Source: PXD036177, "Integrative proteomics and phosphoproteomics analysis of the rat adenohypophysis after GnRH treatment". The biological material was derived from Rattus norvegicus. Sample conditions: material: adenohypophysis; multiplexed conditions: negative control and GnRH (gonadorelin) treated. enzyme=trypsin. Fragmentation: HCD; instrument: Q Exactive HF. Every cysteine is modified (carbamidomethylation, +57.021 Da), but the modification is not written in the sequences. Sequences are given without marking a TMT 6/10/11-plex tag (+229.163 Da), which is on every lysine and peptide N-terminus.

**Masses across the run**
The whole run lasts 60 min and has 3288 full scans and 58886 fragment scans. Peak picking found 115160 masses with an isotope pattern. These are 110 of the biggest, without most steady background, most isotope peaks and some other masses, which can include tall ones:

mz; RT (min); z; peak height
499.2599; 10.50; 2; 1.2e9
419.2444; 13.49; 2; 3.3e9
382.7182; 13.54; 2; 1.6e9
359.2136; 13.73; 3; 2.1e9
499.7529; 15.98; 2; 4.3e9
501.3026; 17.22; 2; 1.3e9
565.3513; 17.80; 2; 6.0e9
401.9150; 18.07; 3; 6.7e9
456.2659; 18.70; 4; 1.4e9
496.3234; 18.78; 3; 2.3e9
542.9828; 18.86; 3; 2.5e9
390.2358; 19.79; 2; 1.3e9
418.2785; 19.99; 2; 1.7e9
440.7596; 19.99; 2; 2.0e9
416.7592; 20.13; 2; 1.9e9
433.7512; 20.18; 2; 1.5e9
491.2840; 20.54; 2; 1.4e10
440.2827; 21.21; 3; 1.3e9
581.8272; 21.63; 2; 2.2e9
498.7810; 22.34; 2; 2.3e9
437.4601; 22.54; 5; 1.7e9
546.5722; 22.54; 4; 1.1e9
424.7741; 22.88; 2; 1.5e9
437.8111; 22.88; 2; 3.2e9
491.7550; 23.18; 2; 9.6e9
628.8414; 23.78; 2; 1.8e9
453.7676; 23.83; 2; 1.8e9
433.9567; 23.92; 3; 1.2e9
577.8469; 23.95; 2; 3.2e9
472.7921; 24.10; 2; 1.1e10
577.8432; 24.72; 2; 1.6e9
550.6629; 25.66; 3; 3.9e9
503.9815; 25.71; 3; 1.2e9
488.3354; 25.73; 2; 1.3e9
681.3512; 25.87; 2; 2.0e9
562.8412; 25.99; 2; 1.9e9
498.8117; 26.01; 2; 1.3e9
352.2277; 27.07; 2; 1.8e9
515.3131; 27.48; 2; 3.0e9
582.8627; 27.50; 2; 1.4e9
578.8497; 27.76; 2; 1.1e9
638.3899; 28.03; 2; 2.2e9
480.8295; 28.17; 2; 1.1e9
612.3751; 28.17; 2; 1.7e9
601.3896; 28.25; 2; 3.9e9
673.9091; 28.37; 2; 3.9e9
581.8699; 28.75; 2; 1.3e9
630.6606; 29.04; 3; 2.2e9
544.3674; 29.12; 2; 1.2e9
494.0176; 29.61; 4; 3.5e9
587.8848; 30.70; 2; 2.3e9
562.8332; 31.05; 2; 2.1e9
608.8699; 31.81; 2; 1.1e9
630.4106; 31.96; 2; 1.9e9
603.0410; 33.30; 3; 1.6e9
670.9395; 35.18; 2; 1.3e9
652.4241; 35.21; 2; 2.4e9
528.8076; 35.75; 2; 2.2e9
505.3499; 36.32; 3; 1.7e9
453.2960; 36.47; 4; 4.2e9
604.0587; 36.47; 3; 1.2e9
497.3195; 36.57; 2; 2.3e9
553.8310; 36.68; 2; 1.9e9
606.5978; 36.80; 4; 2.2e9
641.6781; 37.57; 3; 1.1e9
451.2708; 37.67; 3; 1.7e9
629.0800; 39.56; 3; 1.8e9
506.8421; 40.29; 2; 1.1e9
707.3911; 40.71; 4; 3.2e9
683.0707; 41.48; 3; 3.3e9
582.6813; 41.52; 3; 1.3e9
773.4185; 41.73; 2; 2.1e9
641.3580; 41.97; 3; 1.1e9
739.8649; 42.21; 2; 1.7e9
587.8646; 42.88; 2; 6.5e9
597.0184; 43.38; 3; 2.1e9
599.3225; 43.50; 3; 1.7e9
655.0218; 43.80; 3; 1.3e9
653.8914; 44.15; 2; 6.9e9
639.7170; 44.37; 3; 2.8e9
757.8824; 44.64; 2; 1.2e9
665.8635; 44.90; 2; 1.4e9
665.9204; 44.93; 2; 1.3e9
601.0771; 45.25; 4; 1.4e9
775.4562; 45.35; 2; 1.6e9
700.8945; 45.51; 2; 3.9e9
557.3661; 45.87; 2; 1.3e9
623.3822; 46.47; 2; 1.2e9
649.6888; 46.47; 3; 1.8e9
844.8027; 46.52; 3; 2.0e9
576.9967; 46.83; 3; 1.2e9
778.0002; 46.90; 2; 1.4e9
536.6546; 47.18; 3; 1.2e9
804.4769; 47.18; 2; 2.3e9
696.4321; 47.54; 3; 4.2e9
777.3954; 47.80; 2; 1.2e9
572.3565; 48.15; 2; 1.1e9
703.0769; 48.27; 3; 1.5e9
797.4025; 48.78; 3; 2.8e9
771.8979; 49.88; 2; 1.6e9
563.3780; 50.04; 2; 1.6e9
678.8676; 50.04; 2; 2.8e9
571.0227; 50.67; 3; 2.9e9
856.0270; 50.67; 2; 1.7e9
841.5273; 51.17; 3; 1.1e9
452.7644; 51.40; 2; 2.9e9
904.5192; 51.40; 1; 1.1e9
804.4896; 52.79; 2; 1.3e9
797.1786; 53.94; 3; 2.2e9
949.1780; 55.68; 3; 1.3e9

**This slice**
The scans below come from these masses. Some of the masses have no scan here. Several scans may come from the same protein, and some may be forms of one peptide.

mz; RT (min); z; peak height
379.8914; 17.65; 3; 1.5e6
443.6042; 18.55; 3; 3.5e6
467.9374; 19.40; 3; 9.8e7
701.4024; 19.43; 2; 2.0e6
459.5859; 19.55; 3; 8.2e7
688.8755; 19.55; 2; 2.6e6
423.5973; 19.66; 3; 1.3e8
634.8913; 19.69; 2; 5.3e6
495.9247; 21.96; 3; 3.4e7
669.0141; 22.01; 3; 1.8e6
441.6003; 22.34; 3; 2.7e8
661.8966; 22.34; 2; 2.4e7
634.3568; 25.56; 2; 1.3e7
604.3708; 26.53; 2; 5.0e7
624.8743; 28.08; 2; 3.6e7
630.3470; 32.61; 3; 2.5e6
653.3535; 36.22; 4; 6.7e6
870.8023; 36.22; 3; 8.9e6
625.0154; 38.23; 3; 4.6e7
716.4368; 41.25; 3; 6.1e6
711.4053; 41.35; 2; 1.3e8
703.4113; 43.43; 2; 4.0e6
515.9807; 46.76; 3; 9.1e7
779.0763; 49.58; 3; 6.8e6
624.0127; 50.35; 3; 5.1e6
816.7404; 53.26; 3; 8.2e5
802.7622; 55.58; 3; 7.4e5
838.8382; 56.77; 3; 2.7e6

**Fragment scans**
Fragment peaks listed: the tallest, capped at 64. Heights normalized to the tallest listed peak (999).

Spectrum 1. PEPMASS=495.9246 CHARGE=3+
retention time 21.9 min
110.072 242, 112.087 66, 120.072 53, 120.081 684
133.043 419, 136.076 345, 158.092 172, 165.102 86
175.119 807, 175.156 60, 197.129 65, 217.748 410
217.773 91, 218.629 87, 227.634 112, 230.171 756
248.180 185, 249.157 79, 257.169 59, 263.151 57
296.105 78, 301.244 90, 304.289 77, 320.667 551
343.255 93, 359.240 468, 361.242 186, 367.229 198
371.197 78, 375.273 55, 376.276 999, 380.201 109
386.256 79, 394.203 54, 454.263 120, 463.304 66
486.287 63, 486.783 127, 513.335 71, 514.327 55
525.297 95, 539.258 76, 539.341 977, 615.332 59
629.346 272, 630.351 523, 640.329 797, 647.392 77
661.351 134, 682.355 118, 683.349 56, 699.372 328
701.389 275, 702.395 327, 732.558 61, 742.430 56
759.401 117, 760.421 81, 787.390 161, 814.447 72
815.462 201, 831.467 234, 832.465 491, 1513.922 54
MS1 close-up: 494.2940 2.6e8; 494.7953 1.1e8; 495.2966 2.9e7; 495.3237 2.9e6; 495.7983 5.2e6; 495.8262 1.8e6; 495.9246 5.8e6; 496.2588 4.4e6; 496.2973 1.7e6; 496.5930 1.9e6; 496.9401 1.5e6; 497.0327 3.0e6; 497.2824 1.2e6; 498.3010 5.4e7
Candidate: HSADFCYK
Estimated probability: 99%
Protein: Sorbitol dehydrogenase (Sord, P27867)
Assigned peaks: 376.276: y1+; 539.341: y2+; 699.372: y3+; 367.229: b1+; 454.263: b2+; 227.634: b2++; 525.297: b3+; 263.151: b3++; 640.329: b4+; 320.667: b4++; 787.390: b5+; 394.203: b5++; 682.355: y3-NH3+; 218.629: b2-H2O++; 759.401: a5+; 110.072: imm H; 120.081: imm F; 133.043: imm C(cam); 136.076: imm Y; 230.171: tag ion

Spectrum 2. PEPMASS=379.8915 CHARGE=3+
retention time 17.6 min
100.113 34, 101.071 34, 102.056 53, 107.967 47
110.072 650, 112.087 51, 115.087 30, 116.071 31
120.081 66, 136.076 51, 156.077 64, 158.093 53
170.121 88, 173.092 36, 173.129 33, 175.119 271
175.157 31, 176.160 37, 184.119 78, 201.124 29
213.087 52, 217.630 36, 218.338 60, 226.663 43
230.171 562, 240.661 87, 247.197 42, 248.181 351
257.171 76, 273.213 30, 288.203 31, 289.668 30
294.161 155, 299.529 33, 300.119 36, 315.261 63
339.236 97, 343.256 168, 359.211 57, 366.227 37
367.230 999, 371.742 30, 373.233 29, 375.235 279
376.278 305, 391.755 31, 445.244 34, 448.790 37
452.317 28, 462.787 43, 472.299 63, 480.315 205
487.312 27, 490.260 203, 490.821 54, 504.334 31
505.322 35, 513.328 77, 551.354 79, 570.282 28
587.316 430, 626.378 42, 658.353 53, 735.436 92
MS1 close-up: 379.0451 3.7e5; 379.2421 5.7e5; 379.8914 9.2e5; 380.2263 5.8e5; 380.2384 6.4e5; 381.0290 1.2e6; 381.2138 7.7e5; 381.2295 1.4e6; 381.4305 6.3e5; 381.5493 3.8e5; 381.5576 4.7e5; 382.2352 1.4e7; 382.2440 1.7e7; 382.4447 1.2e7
Candidate: HIAPDSIR
Estimated probability: 99%
Protein: Nucleoside diphosphate kinase 6 (Nme6, O88426)
Assigned peaks: 175.119: y1+; 288.203: y2+; 375.235: y3+; 490.260: y4+; 587.316: y5+; 294.161: y5++; 658.353: y6+; 367.230: b1+; 184.119: b1++; 480.315: b2+; 240.661: b2++; 551.354: b3+; 158.093: y1-NH3+; 339.236: a1+; 452.317: a2+; 173.129: int(SI-CO); 201.124: int(SI); 213.087: int(PD); 300.119: int(PDS); 110.072: imm H; 112.087: imm R-NH3; 230.171: tag ion

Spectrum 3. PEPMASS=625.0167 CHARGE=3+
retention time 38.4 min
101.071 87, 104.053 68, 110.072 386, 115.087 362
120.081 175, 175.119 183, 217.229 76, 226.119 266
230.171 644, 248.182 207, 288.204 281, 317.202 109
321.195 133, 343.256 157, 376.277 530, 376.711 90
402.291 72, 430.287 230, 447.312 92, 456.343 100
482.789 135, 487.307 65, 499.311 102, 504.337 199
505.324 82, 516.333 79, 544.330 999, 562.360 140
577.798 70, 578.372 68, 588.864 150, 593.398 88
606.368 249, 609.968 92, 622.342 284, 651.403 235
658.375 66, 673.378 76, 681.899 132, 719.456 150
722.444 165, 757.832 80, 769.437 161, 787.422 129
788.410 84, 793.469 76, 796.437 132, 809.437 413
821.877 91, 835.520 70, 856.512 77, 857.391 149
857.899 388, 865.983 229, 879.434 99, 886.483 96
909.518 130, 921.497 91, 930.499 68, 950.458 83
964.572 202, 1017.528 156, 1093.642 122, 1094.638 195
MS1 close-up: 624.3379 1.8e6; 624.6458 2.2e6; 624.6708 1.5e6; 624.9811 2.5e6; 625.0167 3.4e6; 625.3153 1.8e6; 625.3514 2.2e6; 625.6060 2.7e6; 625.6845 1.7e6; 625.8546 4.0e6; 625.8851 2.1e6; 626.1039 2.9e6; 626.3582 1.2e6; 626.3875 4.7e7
Candidate: DLQSNVMHLTEK
Estimated probability: 98%
Protein: ATP-dependent 6-phosphofructokinase, platelet type (Pfkp, P47860)
Assigned peaks: 376.277: y1+; 505.324: y2+; 606.368: y3+; 719.456: y4+; 856.512: y5+; 673.378: b4+; 787.422: b5+; 886.483: b6+; 1017.528: b7+; 577.798: b8++; 487.307: y2-H2O+; 317.202: a1+; 430.287: a2+; 101.071: imm Q; 104.053: imm M; 110.072: imm H; 230.171: tag ion

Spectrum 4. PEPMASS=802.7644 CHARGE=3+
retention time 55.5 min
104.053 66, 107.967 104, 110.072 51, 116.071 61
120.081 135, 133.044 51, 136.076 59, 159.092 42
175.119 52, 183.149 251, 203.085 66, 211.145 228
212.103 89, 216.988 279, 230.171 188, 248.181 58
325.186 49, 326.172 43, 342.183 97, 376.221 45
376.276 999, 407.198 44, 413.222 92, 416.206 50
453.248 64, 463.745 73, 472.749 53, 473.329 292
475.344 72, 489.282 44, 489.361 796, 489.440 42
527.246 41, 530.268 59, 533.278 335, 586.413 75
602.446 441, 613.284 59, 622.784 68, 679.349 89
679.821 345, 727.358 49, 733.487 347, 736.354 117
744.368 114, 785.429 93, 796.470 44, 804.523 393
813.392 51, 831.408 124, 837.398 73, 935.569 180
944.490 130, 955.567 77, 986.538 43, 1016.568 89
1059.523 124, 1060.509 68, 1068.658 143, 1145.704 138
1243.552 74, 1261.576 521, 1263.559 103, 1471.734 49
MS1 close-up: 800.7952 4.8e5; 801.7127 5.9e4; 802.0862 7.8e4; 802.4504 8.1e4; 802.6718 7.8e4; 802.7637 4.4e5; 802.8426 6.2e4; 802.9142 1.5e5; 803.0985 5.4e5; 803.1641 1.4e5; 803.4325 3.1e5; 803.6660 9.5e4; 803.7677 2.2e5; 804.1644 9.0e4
Candidate: DSTPNSLDSDPLMAMLLK
Estimated probability: 99%
Protein: Neuron navigator 1 (Nav1, D4A5I4)
Assigned peaks: 376.276: y1+; 489.361: y2+; 602.446: y3+; 733.487: y4+; 804.523: y5+; 935.569: y6+; 1145.704: y8+; 533.278: b3+; 744.368: b5+; 831.408: b6+; 944.490: b7+; 1059.523: b8+; 1261.576: b10+; 813.392: b6-H2O+; 183.149: int(PL-CO); 203.085: int(MA); 211.145: int(PL); 212.103: int(PN); 326.172: int(DPL); 342.183: int(PLM); 413.222: int(PLMA); 527.246: int(PNSLD); 104.053: imm M; 230.171: tag ion

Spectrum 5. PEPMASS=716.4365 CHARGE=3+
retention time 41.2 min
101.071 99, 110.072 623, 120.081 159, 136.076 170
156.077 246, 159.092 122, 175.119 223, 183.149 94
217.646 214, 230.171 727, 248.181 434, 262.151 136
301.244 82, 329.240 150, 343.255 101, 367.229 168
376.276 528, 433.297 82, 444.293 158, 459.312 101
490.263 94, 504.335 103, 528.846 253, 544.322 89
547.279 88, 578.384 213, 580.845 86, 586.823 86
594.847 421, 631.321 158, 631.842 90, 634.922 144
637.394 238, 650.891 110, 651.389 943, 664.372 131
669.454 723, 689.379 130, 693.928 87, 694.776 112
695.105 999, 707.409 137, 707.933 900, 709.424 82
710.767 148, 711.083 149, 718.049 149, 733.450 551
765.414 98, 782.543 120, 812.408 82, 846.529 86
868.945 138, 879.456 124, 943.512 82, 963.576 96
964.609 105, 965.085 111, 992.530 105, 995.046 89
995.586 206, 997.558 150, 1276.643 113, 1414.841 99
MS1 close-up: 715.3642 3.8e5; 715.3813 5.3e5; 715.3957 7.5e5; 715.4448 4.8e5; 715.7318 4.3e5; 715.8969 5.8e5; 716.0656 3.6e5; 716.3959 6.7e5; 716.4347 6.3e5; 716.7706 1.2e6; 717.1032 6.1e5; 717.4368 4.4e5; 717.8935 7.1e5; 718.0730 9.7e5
Candidate: GVKPSCTIIPLM(+15.99)K
Estimated probability: 90%
Protein: Fatty acid synthase (Fasn, P12785)
Assigned peaks: 376.276: y1+; 733.450: y4+; 367.229: y4++; 846.529: y5+; 544.322: b6++; 594.847: b7++; 651.389: b8++; 1414.841: b9+; 707.933: b9++; 459.312: y2-CH4SO+; 669.454: y4-CH4SO+; 695.105: prec-CH4SO+++; 710.767: prec-NH3+++; 230.171: tag ion

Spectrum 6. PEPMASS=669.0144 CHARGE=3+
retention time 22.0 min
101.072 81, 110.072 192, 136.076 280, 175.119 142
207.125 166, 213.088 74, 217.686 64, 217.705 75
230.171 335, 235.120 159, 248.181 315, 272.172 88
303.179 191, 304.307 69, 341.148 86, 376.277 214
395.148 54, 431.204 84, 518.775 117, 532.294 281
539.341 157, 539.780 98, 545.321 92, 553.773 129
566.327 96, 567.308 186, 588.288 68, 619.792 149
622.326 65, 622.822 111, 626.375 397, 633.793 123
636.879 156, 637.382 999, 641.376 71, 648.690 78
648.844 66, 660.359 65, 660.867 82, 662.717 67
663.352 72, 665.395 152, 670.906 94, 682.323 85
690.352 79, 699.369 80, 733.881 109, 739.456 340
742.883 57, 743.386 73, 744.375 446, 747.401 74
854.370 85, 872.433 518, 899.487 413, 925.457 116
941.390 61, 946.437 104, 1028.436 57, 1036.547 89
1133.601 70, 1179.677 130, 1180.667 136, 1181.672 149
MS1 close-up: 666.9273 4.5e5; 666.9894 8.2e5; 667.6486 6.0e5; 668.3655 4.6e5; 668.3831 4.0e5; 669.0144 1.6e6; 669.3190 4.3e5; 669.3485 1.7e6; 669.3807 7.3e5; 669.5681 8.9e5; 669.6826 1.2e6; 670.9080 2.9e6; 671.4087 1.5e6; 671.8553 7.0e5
Candidate: NTSPDQPHCLSYK
Estimated probability: 99%
Protein: Stonin-1 (Ston1, F1MAC6)
Assigned peaks: 376.277: y1+; 539.341: y2+; 626.375: y3+; 739.456: y4+; 899.487: y5+; 1036.547: y6+; 518.775: y6++; 1133.601: y7+; 567.308: y7++; 532.294: b3+; 744.375: b5+; 872.433: b6+; 553.773: b8++; 633.793: b9++; 622.326: y8-H2O++; 622.822: y8-NH3++; 207.125: int(PH-CO); 213.088: int(PD); 235.120: int(PH); 341.148: int(PDQ); 395.148: int(PHC); 101.072: imm Q; 110.072: imm H; 136.076: imm Y; 230.171: tag ion

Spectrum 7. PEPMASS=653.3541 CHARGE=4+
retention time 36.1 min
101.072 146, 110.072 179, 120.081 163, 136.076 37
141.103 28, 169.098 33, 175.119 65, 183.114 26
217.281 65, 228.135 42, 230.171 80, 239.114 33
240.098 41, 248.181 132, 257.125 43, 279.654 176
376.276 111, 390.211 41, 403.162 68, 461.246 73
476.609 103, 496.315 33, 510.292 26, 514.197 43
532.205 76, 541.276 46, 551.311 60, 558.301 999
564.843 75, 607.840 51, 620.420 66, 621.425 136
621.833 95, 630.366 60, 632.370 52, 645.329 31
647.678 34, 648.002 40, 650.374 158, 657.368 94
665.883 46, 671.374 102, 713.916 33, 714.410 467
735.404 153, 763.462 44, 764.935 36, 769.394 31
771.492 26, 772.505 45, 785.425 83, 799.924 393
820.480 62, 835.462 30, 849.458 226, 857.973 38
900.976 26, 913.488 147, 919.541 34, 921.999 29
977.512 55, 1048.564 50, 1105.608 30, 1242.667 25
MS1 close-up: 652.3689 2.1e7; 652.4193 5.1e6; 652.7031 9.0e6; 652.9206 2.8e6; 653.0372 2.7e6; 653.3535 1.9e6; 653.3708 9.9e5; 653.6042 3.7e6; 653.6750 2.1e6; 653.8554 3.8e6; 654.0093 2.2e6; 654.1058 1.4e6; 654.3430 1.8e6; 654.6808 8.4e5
Candidate: GYTVLGVEGHVQEVQQVPASQR
Estimated probability: 99%
Protein: Fatty acid synthase (Fasn, P12785)
Assigned peaks: 175.119: y1+; 390.211: y3+; 461.246: y4+; 558.301: y5+; 279.654: y5++; 657.368: y6+; 785.425: y7+; 913.488: y8+; 551.311: b3+; 650.374: b4+; 763.462: b5+; 820.480: b6+; 919.541: b7+; 1105.608: b9+; 1242.667: b10+; 621.833: b10++; 671.374: b11++; 735.404: b12++; 799.924: b13++; 849.458: b14++; 977.512: b16++; 541.276: y5-NH3+; 632.370: b4-H2O+; 141.103: int(PA-CO); 169.098: int(PA); 228.135: int(VQ); 257.125: int(QQ); 101.072: imm Q; 110.072: imm H; 136.076: imm Y; 230.171: tag ion

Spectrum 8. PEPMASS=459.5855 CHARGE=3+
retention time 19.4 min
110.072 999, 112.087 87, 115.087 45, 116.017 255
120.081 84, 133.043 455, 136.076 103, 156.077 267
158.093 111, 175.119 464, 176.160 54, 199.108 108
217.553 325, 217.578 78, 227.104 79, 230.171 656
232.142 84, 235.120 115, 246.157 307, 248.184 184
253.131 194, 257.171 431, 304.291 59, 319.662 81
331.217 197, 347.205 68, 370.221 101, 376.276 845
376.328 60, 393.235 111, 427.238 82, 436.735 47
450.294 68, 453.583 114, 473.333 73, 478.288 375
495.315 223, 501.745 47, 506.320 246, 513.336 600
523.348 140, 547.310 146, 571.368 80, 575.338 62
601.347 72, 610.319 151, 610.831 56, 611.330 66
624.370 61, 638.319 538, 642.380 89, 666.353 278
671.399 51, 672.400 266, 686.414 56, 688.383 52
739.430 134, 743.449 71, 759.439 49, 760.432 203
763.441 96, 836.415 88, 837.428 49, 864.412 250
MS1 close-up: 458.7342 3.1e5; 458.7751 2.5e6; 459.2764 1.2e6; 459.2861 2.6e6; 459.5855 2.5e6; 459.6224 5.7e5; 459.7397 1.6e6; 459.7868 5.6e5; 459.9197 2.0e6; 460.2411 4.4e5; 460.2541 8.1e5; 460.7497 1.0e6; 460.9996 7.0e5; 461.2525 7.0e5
Candidate: TFCPEHK
Estimated probability: 99%
Protein: Fatty acid synthase (Fasn, P12785)
Assigned peaks: 376.276: y1+; 513.336: y2+; 257.171: y2++; 642.380: y3+; 739.430: y4+; 370.221: y4++; 331.217: b1+; 478.288: b2+; 638.319: b3+; 864.412: b5+; 624.370: y3-H2O+; 450.294: a2+; 610.319: a3+; 836.415: a5+; 453.583: prec-H2O+++; 199.108: int(PE-CO); 227.104: int(PE); 110.072: imm H; 120.081: imm F; 133.043: imm C(cam); 230.171: tag ion

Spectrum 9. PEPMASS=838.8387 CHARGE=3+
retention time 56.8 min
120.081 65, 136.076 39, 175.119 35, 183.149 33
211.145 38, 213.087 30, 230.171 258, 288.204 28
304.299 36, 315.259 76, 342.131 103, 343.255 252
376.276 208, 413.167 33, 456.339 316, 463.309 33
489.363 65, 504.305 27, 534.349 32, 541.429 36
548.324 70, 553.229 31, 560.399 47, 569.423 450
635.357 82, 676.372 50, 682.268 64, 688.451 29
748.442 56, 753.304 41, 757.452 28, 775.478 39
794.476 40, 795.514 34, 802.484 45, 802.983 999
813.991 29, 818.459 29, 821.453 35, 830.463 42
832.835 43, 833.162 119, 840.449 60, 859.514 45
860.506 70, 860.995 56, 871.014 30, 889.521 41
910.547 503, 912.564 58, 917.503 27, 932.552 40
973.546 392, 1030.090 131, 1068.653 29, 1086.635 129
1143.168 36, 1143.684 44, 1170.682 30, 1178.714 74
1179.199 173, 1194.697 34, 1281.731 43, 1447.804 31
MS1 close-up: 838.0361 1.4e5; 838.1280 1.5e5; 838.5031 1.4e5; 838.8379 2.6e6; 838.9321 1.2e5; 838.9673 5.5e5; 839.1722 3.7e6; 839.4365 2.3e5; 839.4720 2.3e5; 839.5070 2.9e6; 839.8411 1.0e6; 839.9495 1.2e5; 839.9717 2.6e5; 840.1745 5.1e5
Candidate: not identified

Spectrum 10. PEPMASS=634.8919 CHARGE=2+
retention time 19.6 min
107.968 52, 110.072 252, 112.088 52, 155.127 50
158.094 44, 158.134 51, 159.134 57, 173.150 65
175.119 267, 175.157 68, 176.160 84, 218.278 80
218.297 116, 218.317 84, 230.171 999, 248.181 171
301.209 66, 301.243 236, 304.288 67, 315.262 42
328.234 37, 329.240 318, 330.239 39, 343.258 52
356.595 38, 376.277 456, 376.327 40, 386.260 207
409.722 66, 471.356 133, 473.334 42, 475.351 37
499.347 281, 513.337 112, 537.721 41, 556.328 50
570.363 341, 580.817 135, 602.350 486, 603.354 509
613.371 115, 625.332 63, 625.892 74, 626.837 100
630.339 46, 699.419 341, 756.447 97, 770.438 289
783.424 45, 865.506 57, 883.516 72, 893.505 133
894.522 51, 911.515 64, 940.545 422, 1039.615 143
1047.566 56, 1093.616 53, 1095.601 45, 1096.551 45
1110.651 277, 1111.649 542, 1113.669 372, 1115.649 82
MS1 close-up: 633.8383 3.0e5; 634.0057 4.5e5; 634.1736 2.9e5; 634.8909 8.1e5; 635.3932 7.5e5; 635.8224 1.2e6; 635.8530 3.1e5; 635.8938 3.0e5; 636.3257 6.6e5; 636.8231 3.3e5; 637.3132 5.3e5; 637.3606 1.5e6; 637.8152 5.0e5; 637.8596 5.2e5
Candidate: VGIAEGHK
Estimated probability: 99%
Protein: ATP-dependent 6-phosphofructokinase, platelet type (Pfkp, P47860)
Assigned peaks: 376.277: y1+; 513.337: y2+; 570.363: y3+; 770.438: y5+; 883.516: y6+; 940.545: y7+; 329.240: b1+; 386.260: b2+; 499.347: b3+; 699.419: b5+; 756.447: b6+; 893.505: b7+; 865.506: y6-H2O+; 301.243: a1+; 471.356: a3+; 625.892: prec-H2O++; 110.072: imm H; 230.171: tag ion

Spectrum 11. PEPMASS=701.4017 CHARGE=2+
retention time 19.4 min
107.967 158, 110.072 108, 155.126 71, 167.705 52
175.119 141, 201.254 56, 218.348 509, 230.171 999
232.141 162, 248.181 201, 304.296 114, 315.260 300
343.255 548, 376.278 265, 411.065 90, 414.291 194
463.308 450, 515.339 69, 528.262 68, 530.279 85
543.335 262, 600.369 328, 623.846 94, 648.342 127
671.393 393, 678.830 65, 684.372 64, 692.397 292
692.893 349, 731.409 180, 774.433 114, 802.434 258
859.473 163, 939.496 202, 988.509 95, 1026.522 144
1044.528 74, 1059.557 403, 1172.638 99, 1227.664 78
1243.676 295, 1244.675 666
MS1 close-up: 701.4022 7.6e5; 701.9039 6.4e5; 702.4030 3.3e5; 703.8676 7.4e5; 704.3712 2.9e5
Candidate: IAEQMHSK
Estimated probability: 99%
Protein: ATP-dependent 6-phosphofructokinase, platelet type (Pfkp, P47860)
Assigned peaks: 376.278: y1+; 463.308: y2+; 600.369: y3+; 731.409: y4+; 859.473: y5+; 988.509: y6+; 1059.557: y7+; 530.279: y7++; 343.255: b1+; 414.291: b2+; 543.335: b3+; 671.393: b4+; 802.434: b5+; 939.496: b6+; 1026.522: b7+; 315.260: a1+; 515.339: a3+; 692.397: prec-H2O++; 692.893: prec-NH3++; 110.072: imm H; 230.171: tag ion

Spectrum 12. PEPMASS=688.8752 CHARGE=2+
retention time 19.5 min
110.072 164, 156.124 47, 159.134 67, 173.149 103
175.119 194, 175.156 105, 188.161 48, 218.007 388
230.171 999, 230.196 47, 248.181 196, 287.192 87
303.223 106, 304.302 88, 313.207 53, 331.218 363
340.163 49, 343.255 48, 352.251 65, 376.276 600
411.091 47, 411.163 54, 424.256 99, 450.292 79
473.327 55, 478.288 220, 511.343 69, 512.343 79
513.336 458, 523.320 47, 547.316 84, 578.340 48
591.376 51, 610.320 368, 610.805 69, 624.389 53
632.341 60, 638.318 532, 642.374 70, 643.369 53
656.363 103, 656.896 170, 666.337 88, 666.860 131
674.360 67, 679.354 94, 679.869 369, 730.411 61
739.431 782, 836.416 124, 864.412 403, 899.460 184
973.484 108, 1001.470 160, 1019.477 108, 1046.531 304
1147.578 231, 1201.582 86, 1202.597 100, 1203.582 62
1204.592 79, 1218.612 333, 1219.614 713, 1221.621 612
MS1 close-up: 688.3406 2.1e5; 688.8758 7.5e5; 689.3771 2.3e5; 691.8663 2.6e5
Same neutral mass as scan 8, in a different charge state and at about the same time. Recurring here: that scan's b1+, b2+, b3+, b5+, y1+, y2+, y3+ and y4+.
Candidate: TFCPEHK
Estimated probability: 99%
Protein: Fatty acid synthase (Fasn, P12785)
Assigned peaks: 376.276: y1+; 513.336: y2+; 642.374: y3+; 739.431: y4+; 899.460: y5+; 1046.531: y6+; 331.218: b1+; 478.288: b2+; 638.318: b3+; 864.412: b5+; 1001.470: b6+; 303.223: a1+; 450.292: a2+; 610.320: a3+; 836.416: a5+; 679.869: prec-H2O++; 110.072: imm H; 230.171: tag ion

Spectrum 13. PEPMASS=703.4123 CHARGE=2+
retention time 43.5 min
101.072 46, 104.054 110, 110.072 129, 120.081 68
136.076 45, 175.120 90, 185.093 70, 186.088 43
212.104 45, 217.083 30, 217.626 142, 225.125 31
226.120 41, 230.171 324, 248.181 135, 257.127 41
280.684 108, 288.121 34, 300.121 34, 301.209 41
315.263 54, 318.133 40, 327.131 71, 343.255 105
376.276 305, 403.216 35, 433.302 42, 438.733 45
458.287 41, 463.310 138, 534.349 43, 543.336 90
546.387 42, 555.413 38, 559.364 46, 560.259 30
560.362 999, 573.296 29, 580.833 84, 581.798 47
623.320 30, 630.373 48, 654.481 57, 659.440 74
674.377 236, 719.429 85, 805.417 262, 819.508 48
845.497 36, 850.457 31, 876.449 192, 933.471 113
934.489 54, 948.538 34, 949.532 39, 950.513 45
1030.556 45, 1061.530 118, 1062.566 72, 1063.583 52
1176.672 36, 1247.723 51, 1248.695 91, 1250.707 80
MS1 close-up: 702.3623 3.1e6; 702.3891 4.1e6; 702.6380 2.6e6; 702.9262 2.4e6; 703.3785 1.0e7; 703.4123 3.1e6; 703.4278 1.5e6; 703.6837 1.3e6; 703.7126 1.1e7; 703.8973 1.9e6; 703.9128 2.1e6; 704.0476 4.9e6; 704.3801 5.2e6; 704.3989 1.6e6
Candidate: LDNVMLDK
Estimated probability: 90%
Protein: Protein kinase C delta type (Prkcd, P09215)
Assigned peaks: 376.276: y1+; 948.538: y6+; 1063.583: y7+; 343.255: b1+; 458.287: b2+; 1030.556: b7+; 315.263: a1+; 104.054: imm M; 230.171: tag ion
Probable second peptide in the scan: ALEMMAGQTTDAVPSK (3+, m/z 703.38): 463.310: y2+; 543.336: b3+; 560.362: y3+; 674.377: b4+; 805.417: b5+; 845.497: y6+

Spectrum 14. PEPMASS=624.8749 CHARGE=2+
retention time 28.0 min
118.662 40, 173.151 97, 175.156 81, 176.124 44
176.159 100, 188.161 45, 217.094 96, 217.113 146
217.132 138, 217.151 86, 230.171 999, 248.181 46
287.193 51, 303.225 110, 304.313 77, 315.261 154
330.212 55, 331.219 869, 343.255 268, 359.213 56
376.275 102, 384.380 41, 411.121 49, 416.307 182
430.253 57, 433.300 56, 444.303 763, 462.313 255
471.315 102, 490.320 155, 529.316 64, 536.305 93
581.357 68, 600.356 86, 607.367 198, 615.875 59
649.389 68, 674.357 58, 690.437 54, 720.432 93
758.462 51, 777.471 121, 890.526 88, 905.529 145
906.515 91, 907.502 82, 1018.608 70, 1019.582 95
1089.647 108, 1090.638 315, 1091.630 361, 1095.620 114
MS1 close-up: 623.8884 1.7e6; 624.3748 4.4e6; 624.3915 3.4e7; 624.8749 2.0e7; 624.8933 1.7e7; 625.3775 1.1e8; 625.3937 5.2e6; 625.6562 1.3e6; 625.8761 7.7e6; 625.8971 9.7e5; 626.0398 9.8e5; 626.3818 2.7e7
Candidate: EAVAICK
Estimated probability: 99%
Protein: Protein kinase C beta type (Prkcb, P68403) (or a close relative)
Assigned peaks: 376.275: y1+; 536.305: y2+; 649.389: y3+; 720.432: y4+; 890.526: y6+; 359.213: b1+; 430.253: b2+; 529.316: b3+; 600.356: b4+; 331.219: a1+; 615.875: prec-H2O++; 230.171: tag ion
Probable second peptide in the scan: IQSSLGGK (2+, m/z 624.39): 433.300: y2+; 471.315: b2+; 490.320: y3+; 690.437: y5+; 758.462: b5+; 777.471: y6+; 905.529: y7+

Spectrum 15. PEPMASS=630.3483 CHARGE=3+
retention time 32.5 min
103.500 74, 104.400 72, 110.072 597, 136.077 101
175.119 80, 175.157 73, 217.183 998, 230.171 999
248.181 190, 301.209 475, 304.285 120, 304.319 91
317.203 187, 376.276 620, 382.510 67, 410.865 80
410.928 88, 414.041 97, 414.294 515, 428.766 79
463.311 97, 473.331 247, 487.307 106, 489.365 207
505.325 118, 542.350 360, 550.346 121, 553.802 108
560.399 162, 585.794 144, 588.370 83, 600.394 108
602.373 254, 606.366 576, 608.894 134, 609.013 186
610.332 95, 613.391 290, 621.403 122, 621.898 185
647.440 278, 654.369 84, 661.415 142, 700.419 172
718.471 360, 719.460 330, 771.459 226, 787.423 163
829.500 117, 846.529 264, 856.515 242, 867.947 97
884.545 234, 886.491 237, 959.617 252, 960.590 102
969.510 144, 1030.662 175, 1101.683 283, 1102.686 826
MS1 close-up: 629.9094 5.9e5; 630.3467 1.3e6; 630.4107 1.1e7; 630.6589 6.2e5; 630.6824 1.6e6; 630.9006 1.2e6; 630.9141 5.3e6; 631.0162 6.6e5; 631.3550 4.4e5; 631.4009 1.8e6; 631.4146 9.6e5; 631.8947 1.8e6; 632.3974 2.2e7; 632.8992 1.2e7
Compared with scan 3, the neutral mass is about 15.99 Da heavier. The peaks in common include scan 3's b5+, b6+, y1+, y2+, y3+, y4+ and y5+. Moved by the same mass, divided by the ion's charge: scan 3's b8++ to 585.794.
Candidate: DLQSNVM(+15.99)HLTEK
Estimated probability: 99%
Protein: ATP-dependent 6-phosphofructokinase, platelet type (Pfkp, P47860)
Assigned peaks: 376.276: y1+; 505.325: y2+; 606.366: y3+; 719.460: y4+; 856.515: y5+; 428.766: y5++; 787.423: b5+; 886.491: b6+; 585.794: b8++; 487.307: y2-H2O+; 588.370: y3-H2O+; 317.203: a1+; 609.013: prec-CH4SO+++; 110.072: imm H; 230.171: tag ion

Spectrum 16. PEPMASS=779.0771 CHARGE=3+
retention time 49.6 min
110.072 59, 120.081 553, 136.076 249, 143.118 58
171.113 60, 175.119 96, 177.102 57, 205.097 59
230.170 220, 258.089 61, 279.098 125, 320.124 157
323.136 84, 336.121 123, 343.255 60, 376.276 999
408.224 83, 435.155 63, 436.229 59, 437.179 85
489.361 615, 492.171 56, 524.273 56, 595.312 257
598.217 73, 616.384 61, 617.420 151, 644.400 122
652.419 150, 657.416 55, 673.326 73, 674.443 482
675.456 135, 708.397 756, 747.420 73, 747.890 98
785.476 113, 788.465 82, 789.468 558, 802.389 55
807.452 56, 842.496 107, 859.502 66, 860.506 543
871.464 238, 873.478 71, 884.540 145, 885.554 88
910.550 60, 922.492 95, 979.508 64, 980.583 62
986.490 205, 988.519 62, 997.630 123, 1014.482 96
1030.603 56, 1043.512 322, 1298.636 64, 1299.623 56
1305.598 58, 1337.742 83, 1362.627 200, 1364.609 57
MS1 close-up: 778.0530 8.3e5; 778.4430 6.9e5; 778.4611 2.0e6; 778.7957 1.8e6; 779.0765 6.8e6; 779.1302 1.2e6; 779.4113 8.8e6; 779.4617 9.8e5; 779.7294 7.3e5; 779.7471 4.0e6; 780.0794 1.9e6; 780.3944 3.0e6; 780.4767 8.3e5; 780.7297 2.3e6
Candidate: M(+15.99)FAIYDGFDGLAN(+0.98)GQIK
Estimated probability: 99%
Protein: ATP-dependent 6-phosphofructokinase, platelet type (Pfkp, P47860)
Assigned peaks: 376.276: y1+; 489.361: y2+; 617.420: y3+; 674.443: y4+; 789.468: y5+; 860.506: y6+; 1030.603: y8+; 524.273: b2+; 595.312: b3+; 708.397: b4+; 871.464: b5+; 986.490: b6+; 1043.512: b7+; 1305.598: b9+; 1362.627: b10+; 657.416: y4-NH3+; 644.400: b4-CH4SO+; 922.492: b6-CH4SO+; 979.508: b7-CH4SO+; 1298.636: b10-CH4SO+; 143.118: int(GL-CO); 171.113: int(GL); 177.102: int(GF-CO); 205.097: int(GF); 279.098: int(YD); 320.124: int(DGF); 336.121: int(YDG); 435.155: int(DGFD); 120.081: imm F; 136.076: imm Y; 230.170: tag ion

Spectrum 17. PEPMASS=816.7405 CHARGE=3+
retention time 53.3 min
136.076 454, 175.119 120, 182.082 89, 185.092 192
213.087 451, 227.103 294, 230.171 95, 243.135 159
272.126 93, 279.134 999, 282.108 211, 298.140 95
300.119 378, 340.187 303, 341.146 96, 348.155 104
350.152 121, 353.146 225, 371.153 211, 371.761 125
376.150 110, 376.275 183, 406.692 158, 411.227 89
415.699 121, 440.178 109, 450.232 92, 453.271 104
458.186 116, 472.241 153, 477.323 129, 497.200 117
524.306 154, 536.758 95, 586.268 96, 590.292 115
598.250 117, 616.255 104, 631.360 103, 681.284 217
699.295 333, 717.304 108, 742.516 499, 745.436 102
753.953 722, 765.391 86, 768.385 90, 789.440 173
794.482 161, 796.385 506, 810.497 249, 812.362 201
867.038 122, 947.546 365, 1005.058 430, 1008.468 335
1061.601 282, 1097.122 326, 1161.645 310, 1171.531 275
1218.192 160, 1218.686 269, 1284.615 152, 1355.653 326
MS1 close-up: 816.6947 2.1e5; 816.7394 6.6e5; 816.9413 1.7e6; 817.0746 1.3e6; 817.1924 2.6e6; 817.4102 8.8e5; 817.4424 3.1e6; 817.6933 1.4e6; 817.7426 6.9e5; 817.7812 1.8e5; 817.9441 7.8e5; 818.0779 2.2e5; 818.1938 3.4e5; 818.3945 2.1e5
Candidate: TFCGTPDYIAPEIIAYQPY
Estimated probability: 90%
Protein: Protein kinase C beta type (Prkcb, P68403) (or a close relative)
Assigned peaks: 182.082: y1+; 279.134: y2+; 796.385: b5+; 1008.468: b7+; 1171.531: b8+; 1284.615: b9+; 1355.653: b10+; 298.140: int(APE); 340.187: int(PEI); 376.150: int(PDY); 411.227: int(IAPE); 453.271: int(PEII); 524.306: int(PEIIA); 136.076: imm Y; 230.171: tag ion

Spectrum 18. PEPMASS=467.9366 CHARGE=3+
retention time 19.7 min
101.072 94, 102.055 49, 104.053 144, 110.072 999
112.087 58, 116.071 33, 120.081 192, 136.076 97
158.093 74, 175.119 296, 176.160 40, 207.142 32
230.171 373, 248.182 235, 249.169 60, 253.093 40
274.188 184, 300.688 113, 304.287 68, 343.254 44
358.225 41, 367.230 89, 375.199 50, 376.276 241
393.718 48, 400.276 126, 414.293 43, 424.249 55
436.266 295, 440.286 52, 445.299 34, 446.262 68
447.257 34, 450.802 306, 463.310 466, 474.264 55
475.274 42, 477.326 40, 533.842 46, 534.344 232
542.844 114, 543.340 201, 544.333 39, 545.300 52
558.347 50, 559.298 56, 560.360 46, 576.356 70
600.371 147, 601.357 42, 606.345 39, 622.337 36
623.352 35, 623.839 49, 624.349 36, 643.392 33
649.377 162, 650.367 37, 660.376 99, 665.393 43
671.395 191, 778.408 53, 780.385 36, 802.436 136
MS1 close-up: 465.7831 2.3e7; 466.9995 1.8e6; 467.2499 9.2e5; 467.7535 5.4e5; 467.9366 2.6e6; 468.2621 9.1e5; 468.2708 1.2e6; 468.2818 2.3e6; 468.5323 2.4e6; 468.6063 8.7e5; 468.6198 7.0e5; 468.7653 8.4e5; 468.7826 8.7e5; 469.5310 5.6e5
The same neutral mass as scan 11, in a different charge state and at about the same time. Recurring here: that scan's b1+, b2+, b3+, b4+, b5+, y1+, y2+ and y3+.
Candidate: IAEQMHSK
Estimated probability: 99%
Protein: ATP-dependent 6-phosphofructokinase, platelet type (Pfkp, P47860)
Assigned peaks: 376.276: y1+; 463.310: y2+; 600.371: y3+; 300.688: y3++; 343.254: b1+; 414.293: b2+; 543.340: b3+; 671.395: b4+; 802.436: b5+; 445.299: y2-H2O+; 101.072: imm Q; 102.055: imm E; 104.053: imm M; 110.072: imm H; 230.171: tag ion

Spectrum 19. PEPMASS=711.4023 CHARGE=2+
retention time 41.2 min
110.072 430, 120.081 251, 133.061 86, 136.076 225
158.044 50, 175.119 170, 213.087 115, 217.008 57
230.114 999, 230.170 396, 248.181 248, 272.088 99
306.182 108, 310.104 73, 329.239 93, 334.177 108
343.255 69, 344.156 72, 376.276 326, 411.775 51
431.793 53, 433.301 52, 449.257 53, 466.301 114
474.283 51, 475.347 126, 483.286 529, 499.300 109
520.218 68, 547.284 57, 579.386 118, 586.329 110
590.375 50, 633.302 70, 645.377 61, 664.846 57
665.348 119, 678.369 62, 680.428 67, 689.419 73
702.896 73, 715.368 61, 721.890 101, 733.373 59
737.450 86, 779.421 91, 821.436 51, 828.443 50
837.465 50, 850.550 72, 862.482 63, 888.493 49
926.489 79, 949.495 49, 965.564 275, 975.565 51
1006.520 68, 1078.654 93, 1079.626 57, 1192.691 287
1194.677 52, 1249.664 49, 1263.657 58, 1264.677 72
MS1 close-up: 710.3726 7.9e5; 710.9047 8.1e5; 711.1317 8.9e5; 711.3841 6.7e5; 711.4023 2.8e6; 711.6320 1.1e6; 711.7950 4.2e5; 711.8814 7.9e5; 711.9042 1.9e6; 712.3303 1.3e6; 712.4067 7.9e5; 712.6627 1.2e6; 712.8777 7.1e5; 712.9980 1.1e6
Candidate: VHLTGIDINPN
Estimated probability: 99%
Protein: Fatty acid synthase (Fasn, P12785)
Assigned peaks: 133.061: y1+; 230.114: y2+; 344.156: y3+; 547.284: y10++; 329.239: b1+; 466.301: b2+; 579.386: b3+; 680.428: b4+; 737.450: b5+; 850.550: b6+; 965.564: b7+; 483.286: b7++; 1078.654: b8+; 1192.691: b9+; 645.377: b10++; 213.087: y2-NH3+; 474.283: b7-H2O++; 702.896: prec-NH3++; 110.072: imm H; 230.170: tag ion

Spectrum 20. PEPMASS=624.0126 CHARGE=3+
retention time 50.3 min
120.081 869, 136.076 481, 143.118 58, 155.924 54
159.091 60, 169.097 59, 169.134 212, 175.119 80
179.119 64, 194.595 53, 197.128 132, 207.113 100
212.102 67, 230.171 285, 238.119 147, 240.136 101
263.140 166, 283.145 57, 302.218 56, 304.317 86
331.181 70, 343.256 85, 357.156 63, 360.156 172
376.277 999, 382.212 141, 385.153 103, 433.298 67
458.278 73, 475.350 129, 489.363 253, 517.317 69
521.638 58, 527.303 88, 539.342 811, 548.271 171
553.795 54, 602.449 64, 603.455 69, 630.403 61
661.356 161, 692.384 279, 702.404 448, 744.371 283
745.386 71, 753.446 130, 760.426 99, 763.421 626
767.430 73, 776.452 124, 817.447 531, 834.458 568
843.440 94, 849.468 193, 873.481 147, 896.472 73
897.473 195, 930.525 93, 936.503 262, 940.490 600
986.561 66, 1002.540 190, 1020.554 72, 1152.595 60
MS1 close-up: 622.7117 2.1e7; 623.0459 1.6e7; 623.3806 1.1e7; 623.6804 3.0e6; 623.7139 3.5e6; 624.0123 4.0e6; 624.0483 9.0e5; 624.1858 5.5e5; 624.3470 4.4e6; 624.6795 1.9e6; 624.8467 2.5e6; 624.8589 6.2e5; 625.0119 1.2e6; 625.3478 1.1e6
Candidate: DLSFAAVSFYYK picked at isotope +1
Estimated probability: 98%
Protein: Fatty acid synthase (Fasn, P12785)
Assigned peaks: 376.277: y1+; 539.342: y2+; 702.404: y3+; 849.468: y4+; 936.503: y5+; 458.278: b2+; 692.384: b4+; 763.421: b5+; 834.458: b6+; 1020.554: b8+; 527.303: b3-H2O+; 1002.540: b8-H2O+; 517.317: a3+; 120.081: imm F; 136.076: imm Y; 230.171: tag ion

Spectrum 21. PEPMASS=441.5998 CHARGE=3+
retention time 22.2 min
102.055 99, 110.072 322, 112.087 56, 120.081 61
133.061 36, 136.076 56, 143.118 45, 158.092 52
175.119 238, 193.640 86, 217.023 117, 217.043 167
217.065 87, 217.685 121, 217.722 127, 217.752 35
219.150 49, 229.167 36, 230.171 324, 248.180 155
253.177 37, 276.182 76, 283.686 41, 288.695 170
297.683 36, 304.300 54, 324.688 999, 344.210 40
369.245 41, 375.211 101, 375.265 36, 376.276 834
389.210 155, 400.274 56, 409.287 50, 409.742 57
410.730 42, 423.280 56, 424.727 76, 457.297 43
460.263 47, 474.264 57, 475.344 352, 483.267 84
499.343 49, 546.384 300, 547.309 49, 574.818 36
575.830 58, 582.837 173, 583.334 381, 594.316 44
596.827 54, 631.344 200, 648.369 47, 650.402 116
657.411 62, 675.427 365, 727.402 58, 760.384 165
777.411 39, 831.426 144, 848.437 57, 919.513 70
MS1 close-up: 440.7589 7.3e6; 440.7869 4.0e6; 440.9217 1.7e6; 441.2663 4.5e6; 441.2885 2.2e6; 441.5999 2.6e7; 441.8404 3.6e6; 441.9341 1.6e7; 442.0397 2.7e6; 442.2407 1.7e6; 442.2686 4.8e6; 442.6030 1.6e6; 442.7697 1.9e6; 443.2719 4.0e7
Candidate: RFDEAVK
Estimated probability: 99%
Protein: ATP-dependent 6-phosphofructokinase, platelet type (Pfkp, P47860)
Assigned peaks: 376.276: y1+; 475.344: y2+; 546.384: y3+; 675.427: y4+; 193.640: b1++; 648.369: b3+; 324.688: b3++; 777.411: b4+; 389.210: b4++; 424.727: b5++; 474.264: b6++; 657.411: y4-H2O+; 919.513: y6-H2O+; 460.263: y6-H2O++; 631.344: b3-NH3+; 760.384: b4-NH3+; 831.426: b5-NH3+; 102.055: imm E; 112.087: imm R-NH3; 120.081: imm F; 230.171: tag ion

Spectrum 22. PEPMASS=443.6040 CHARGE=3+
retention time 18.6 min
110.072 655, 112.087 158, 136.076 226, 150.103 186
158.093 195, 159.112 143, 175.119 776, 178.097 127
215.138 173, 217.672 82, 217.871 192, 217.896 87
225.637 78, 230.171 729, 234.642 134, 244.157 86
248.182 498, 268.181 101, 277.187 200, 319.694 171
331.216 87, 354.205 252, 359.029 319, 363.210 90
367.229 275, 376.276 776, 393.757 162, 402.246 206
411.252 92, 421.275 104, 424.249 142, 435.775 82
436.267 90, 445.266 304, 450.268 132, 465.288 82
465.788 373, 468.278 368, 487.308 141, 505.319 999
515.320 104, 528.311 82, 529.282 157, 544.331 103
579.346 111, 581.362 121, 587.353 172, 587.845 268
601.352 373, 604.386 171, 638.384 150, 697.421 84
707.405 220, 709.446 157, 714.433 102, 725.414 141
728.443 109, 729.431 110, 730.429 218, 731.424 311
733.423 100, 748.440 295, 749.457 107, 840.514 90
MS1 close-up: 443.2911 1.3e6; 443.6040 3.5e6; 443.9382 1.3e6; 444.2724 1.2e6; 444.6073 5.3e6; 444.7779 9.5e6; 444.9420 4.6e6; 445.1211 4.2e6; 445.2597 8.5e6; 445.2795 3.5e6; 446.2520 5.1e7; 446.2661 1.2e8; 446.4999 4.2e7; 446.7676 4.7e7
Candidate: HTLGSVEK
Estimated probability: 99%
Protein: TBC1 domain family, member 10b (Predicted) (Tbc1d10b, A6I9M3)
Assigned peaks: 376.276: y1+; 505.319: y2+; 604.386: y3+; 748.440: y5+; 367.229: b1+; 468.278: b2+; 234.642: b2++; 581.362: b3+; 638.384: b4+; 319.694: b4++; 725.414: b5+; 363.210: b5++; 487.308: y2-H2O+; 244.157: y2-H2O++; 730.429: y5-H2O+; 450.268: b2-H2O+; 225.637: b2-H2O++; 707.405: b5-H2O+; 354.205: b5-H2O++; 697.421: a5+; 215.138: int(TL); 110.072: imm H; 230.171: tag ion

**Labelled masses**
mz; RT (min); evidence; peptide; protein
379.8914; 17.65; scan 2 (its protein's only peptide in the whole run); HIAPDSIR; Nme6 (rests on one peptide)
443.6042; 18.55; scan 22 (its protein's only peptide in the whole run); HTLGSVEK; Tbc1d10b (rests on one peptide)
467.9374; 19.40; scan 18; IAEQMHSK; Pfkp
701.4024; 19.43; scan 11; IAEQMHSK; Pfkp
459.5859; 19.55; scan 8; TFCPEHK; Fasn
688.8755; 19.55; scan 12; TFCPEHK; Fasn
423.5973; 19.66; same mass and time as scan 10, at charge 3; VGIAEGHK; Pfkp
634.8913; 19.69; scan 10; VGIAEGHK; Pfkp
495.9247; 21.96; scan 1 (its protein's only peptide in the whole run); HSADFCYK; Sord (rests on one peptide)
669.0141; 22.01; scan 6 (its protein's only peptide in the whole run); NTSPDQPHCLSYK; Ston1 (rests on one peptide)
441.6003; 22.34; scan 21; RFDEAVK; Pfkp
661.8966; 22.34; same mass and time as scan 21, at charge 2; RFDEAVK; Pfkp
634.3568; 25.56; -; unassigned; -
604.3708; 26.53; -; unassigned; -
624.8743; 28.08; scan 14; EAVAICK; Prkcb (or a close relative)
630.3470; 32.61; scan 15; DLQSNVM(+15.99)HLTEK; Pfkp
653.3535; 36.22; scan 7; GYTVLGVEGHVQEVQQVPASQR; Fasn
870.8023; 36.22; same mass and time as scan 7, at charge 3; GYTVLGVEGHVQEVQQVPASQR; Fasn
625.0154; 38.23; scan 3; DLQSNVMHLTEK; Pfkp
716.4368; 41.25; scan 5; GVKPSCTIIPLM(+15.99)K; Fasn
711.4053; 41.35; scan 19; VHLTGIDINPN; Fasn
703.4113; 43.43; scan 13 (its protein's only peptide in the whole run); LDNVMLDK; Prkcd (rests on one peptide)
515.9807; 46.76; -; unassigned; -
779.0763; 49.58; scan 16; M(+15.99)FAIYDGFDGLAN(+0.98)GQIK; Pfkp
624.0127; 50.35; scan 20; DLSFAAVSFYYK picked at isotope +1; Fasn
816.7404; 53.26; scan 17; TFCGTPDYIAPEIIAYQPY; Prkcb (or a close relative)
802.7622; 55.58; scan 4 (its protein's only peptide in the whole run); DSTPNSLDSDPLMAMLLK; Nav1 (rests on one peptide)
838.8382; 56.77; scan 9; unassigned; -

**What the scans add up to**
- Scans 3, 10, 11, 15, 16, 18 and 21: 5 peptides of ATP-dependent 6-phosphofructokinase, platelet type (Pfkp, P47860). These scans cover residues 375-381, 435-459, 491-498 and 614-625 of its 788 residues.
- Scans 5, 7, 8, 12, 19 and 20: 5 peptides of Fatty acid synthase (Fasn, P12785). These scans cover residues 469-490, 774-786, 803-813, 1873-1879 and 2409-2420 of its 2505 residues.
- Scans 14 and 17: 2 peptides of Protein kinase C beta type (Prkcb, P68403). These scans cover residues 500-518 and 567-573 of its 671 residues. Each could also come from a close relative.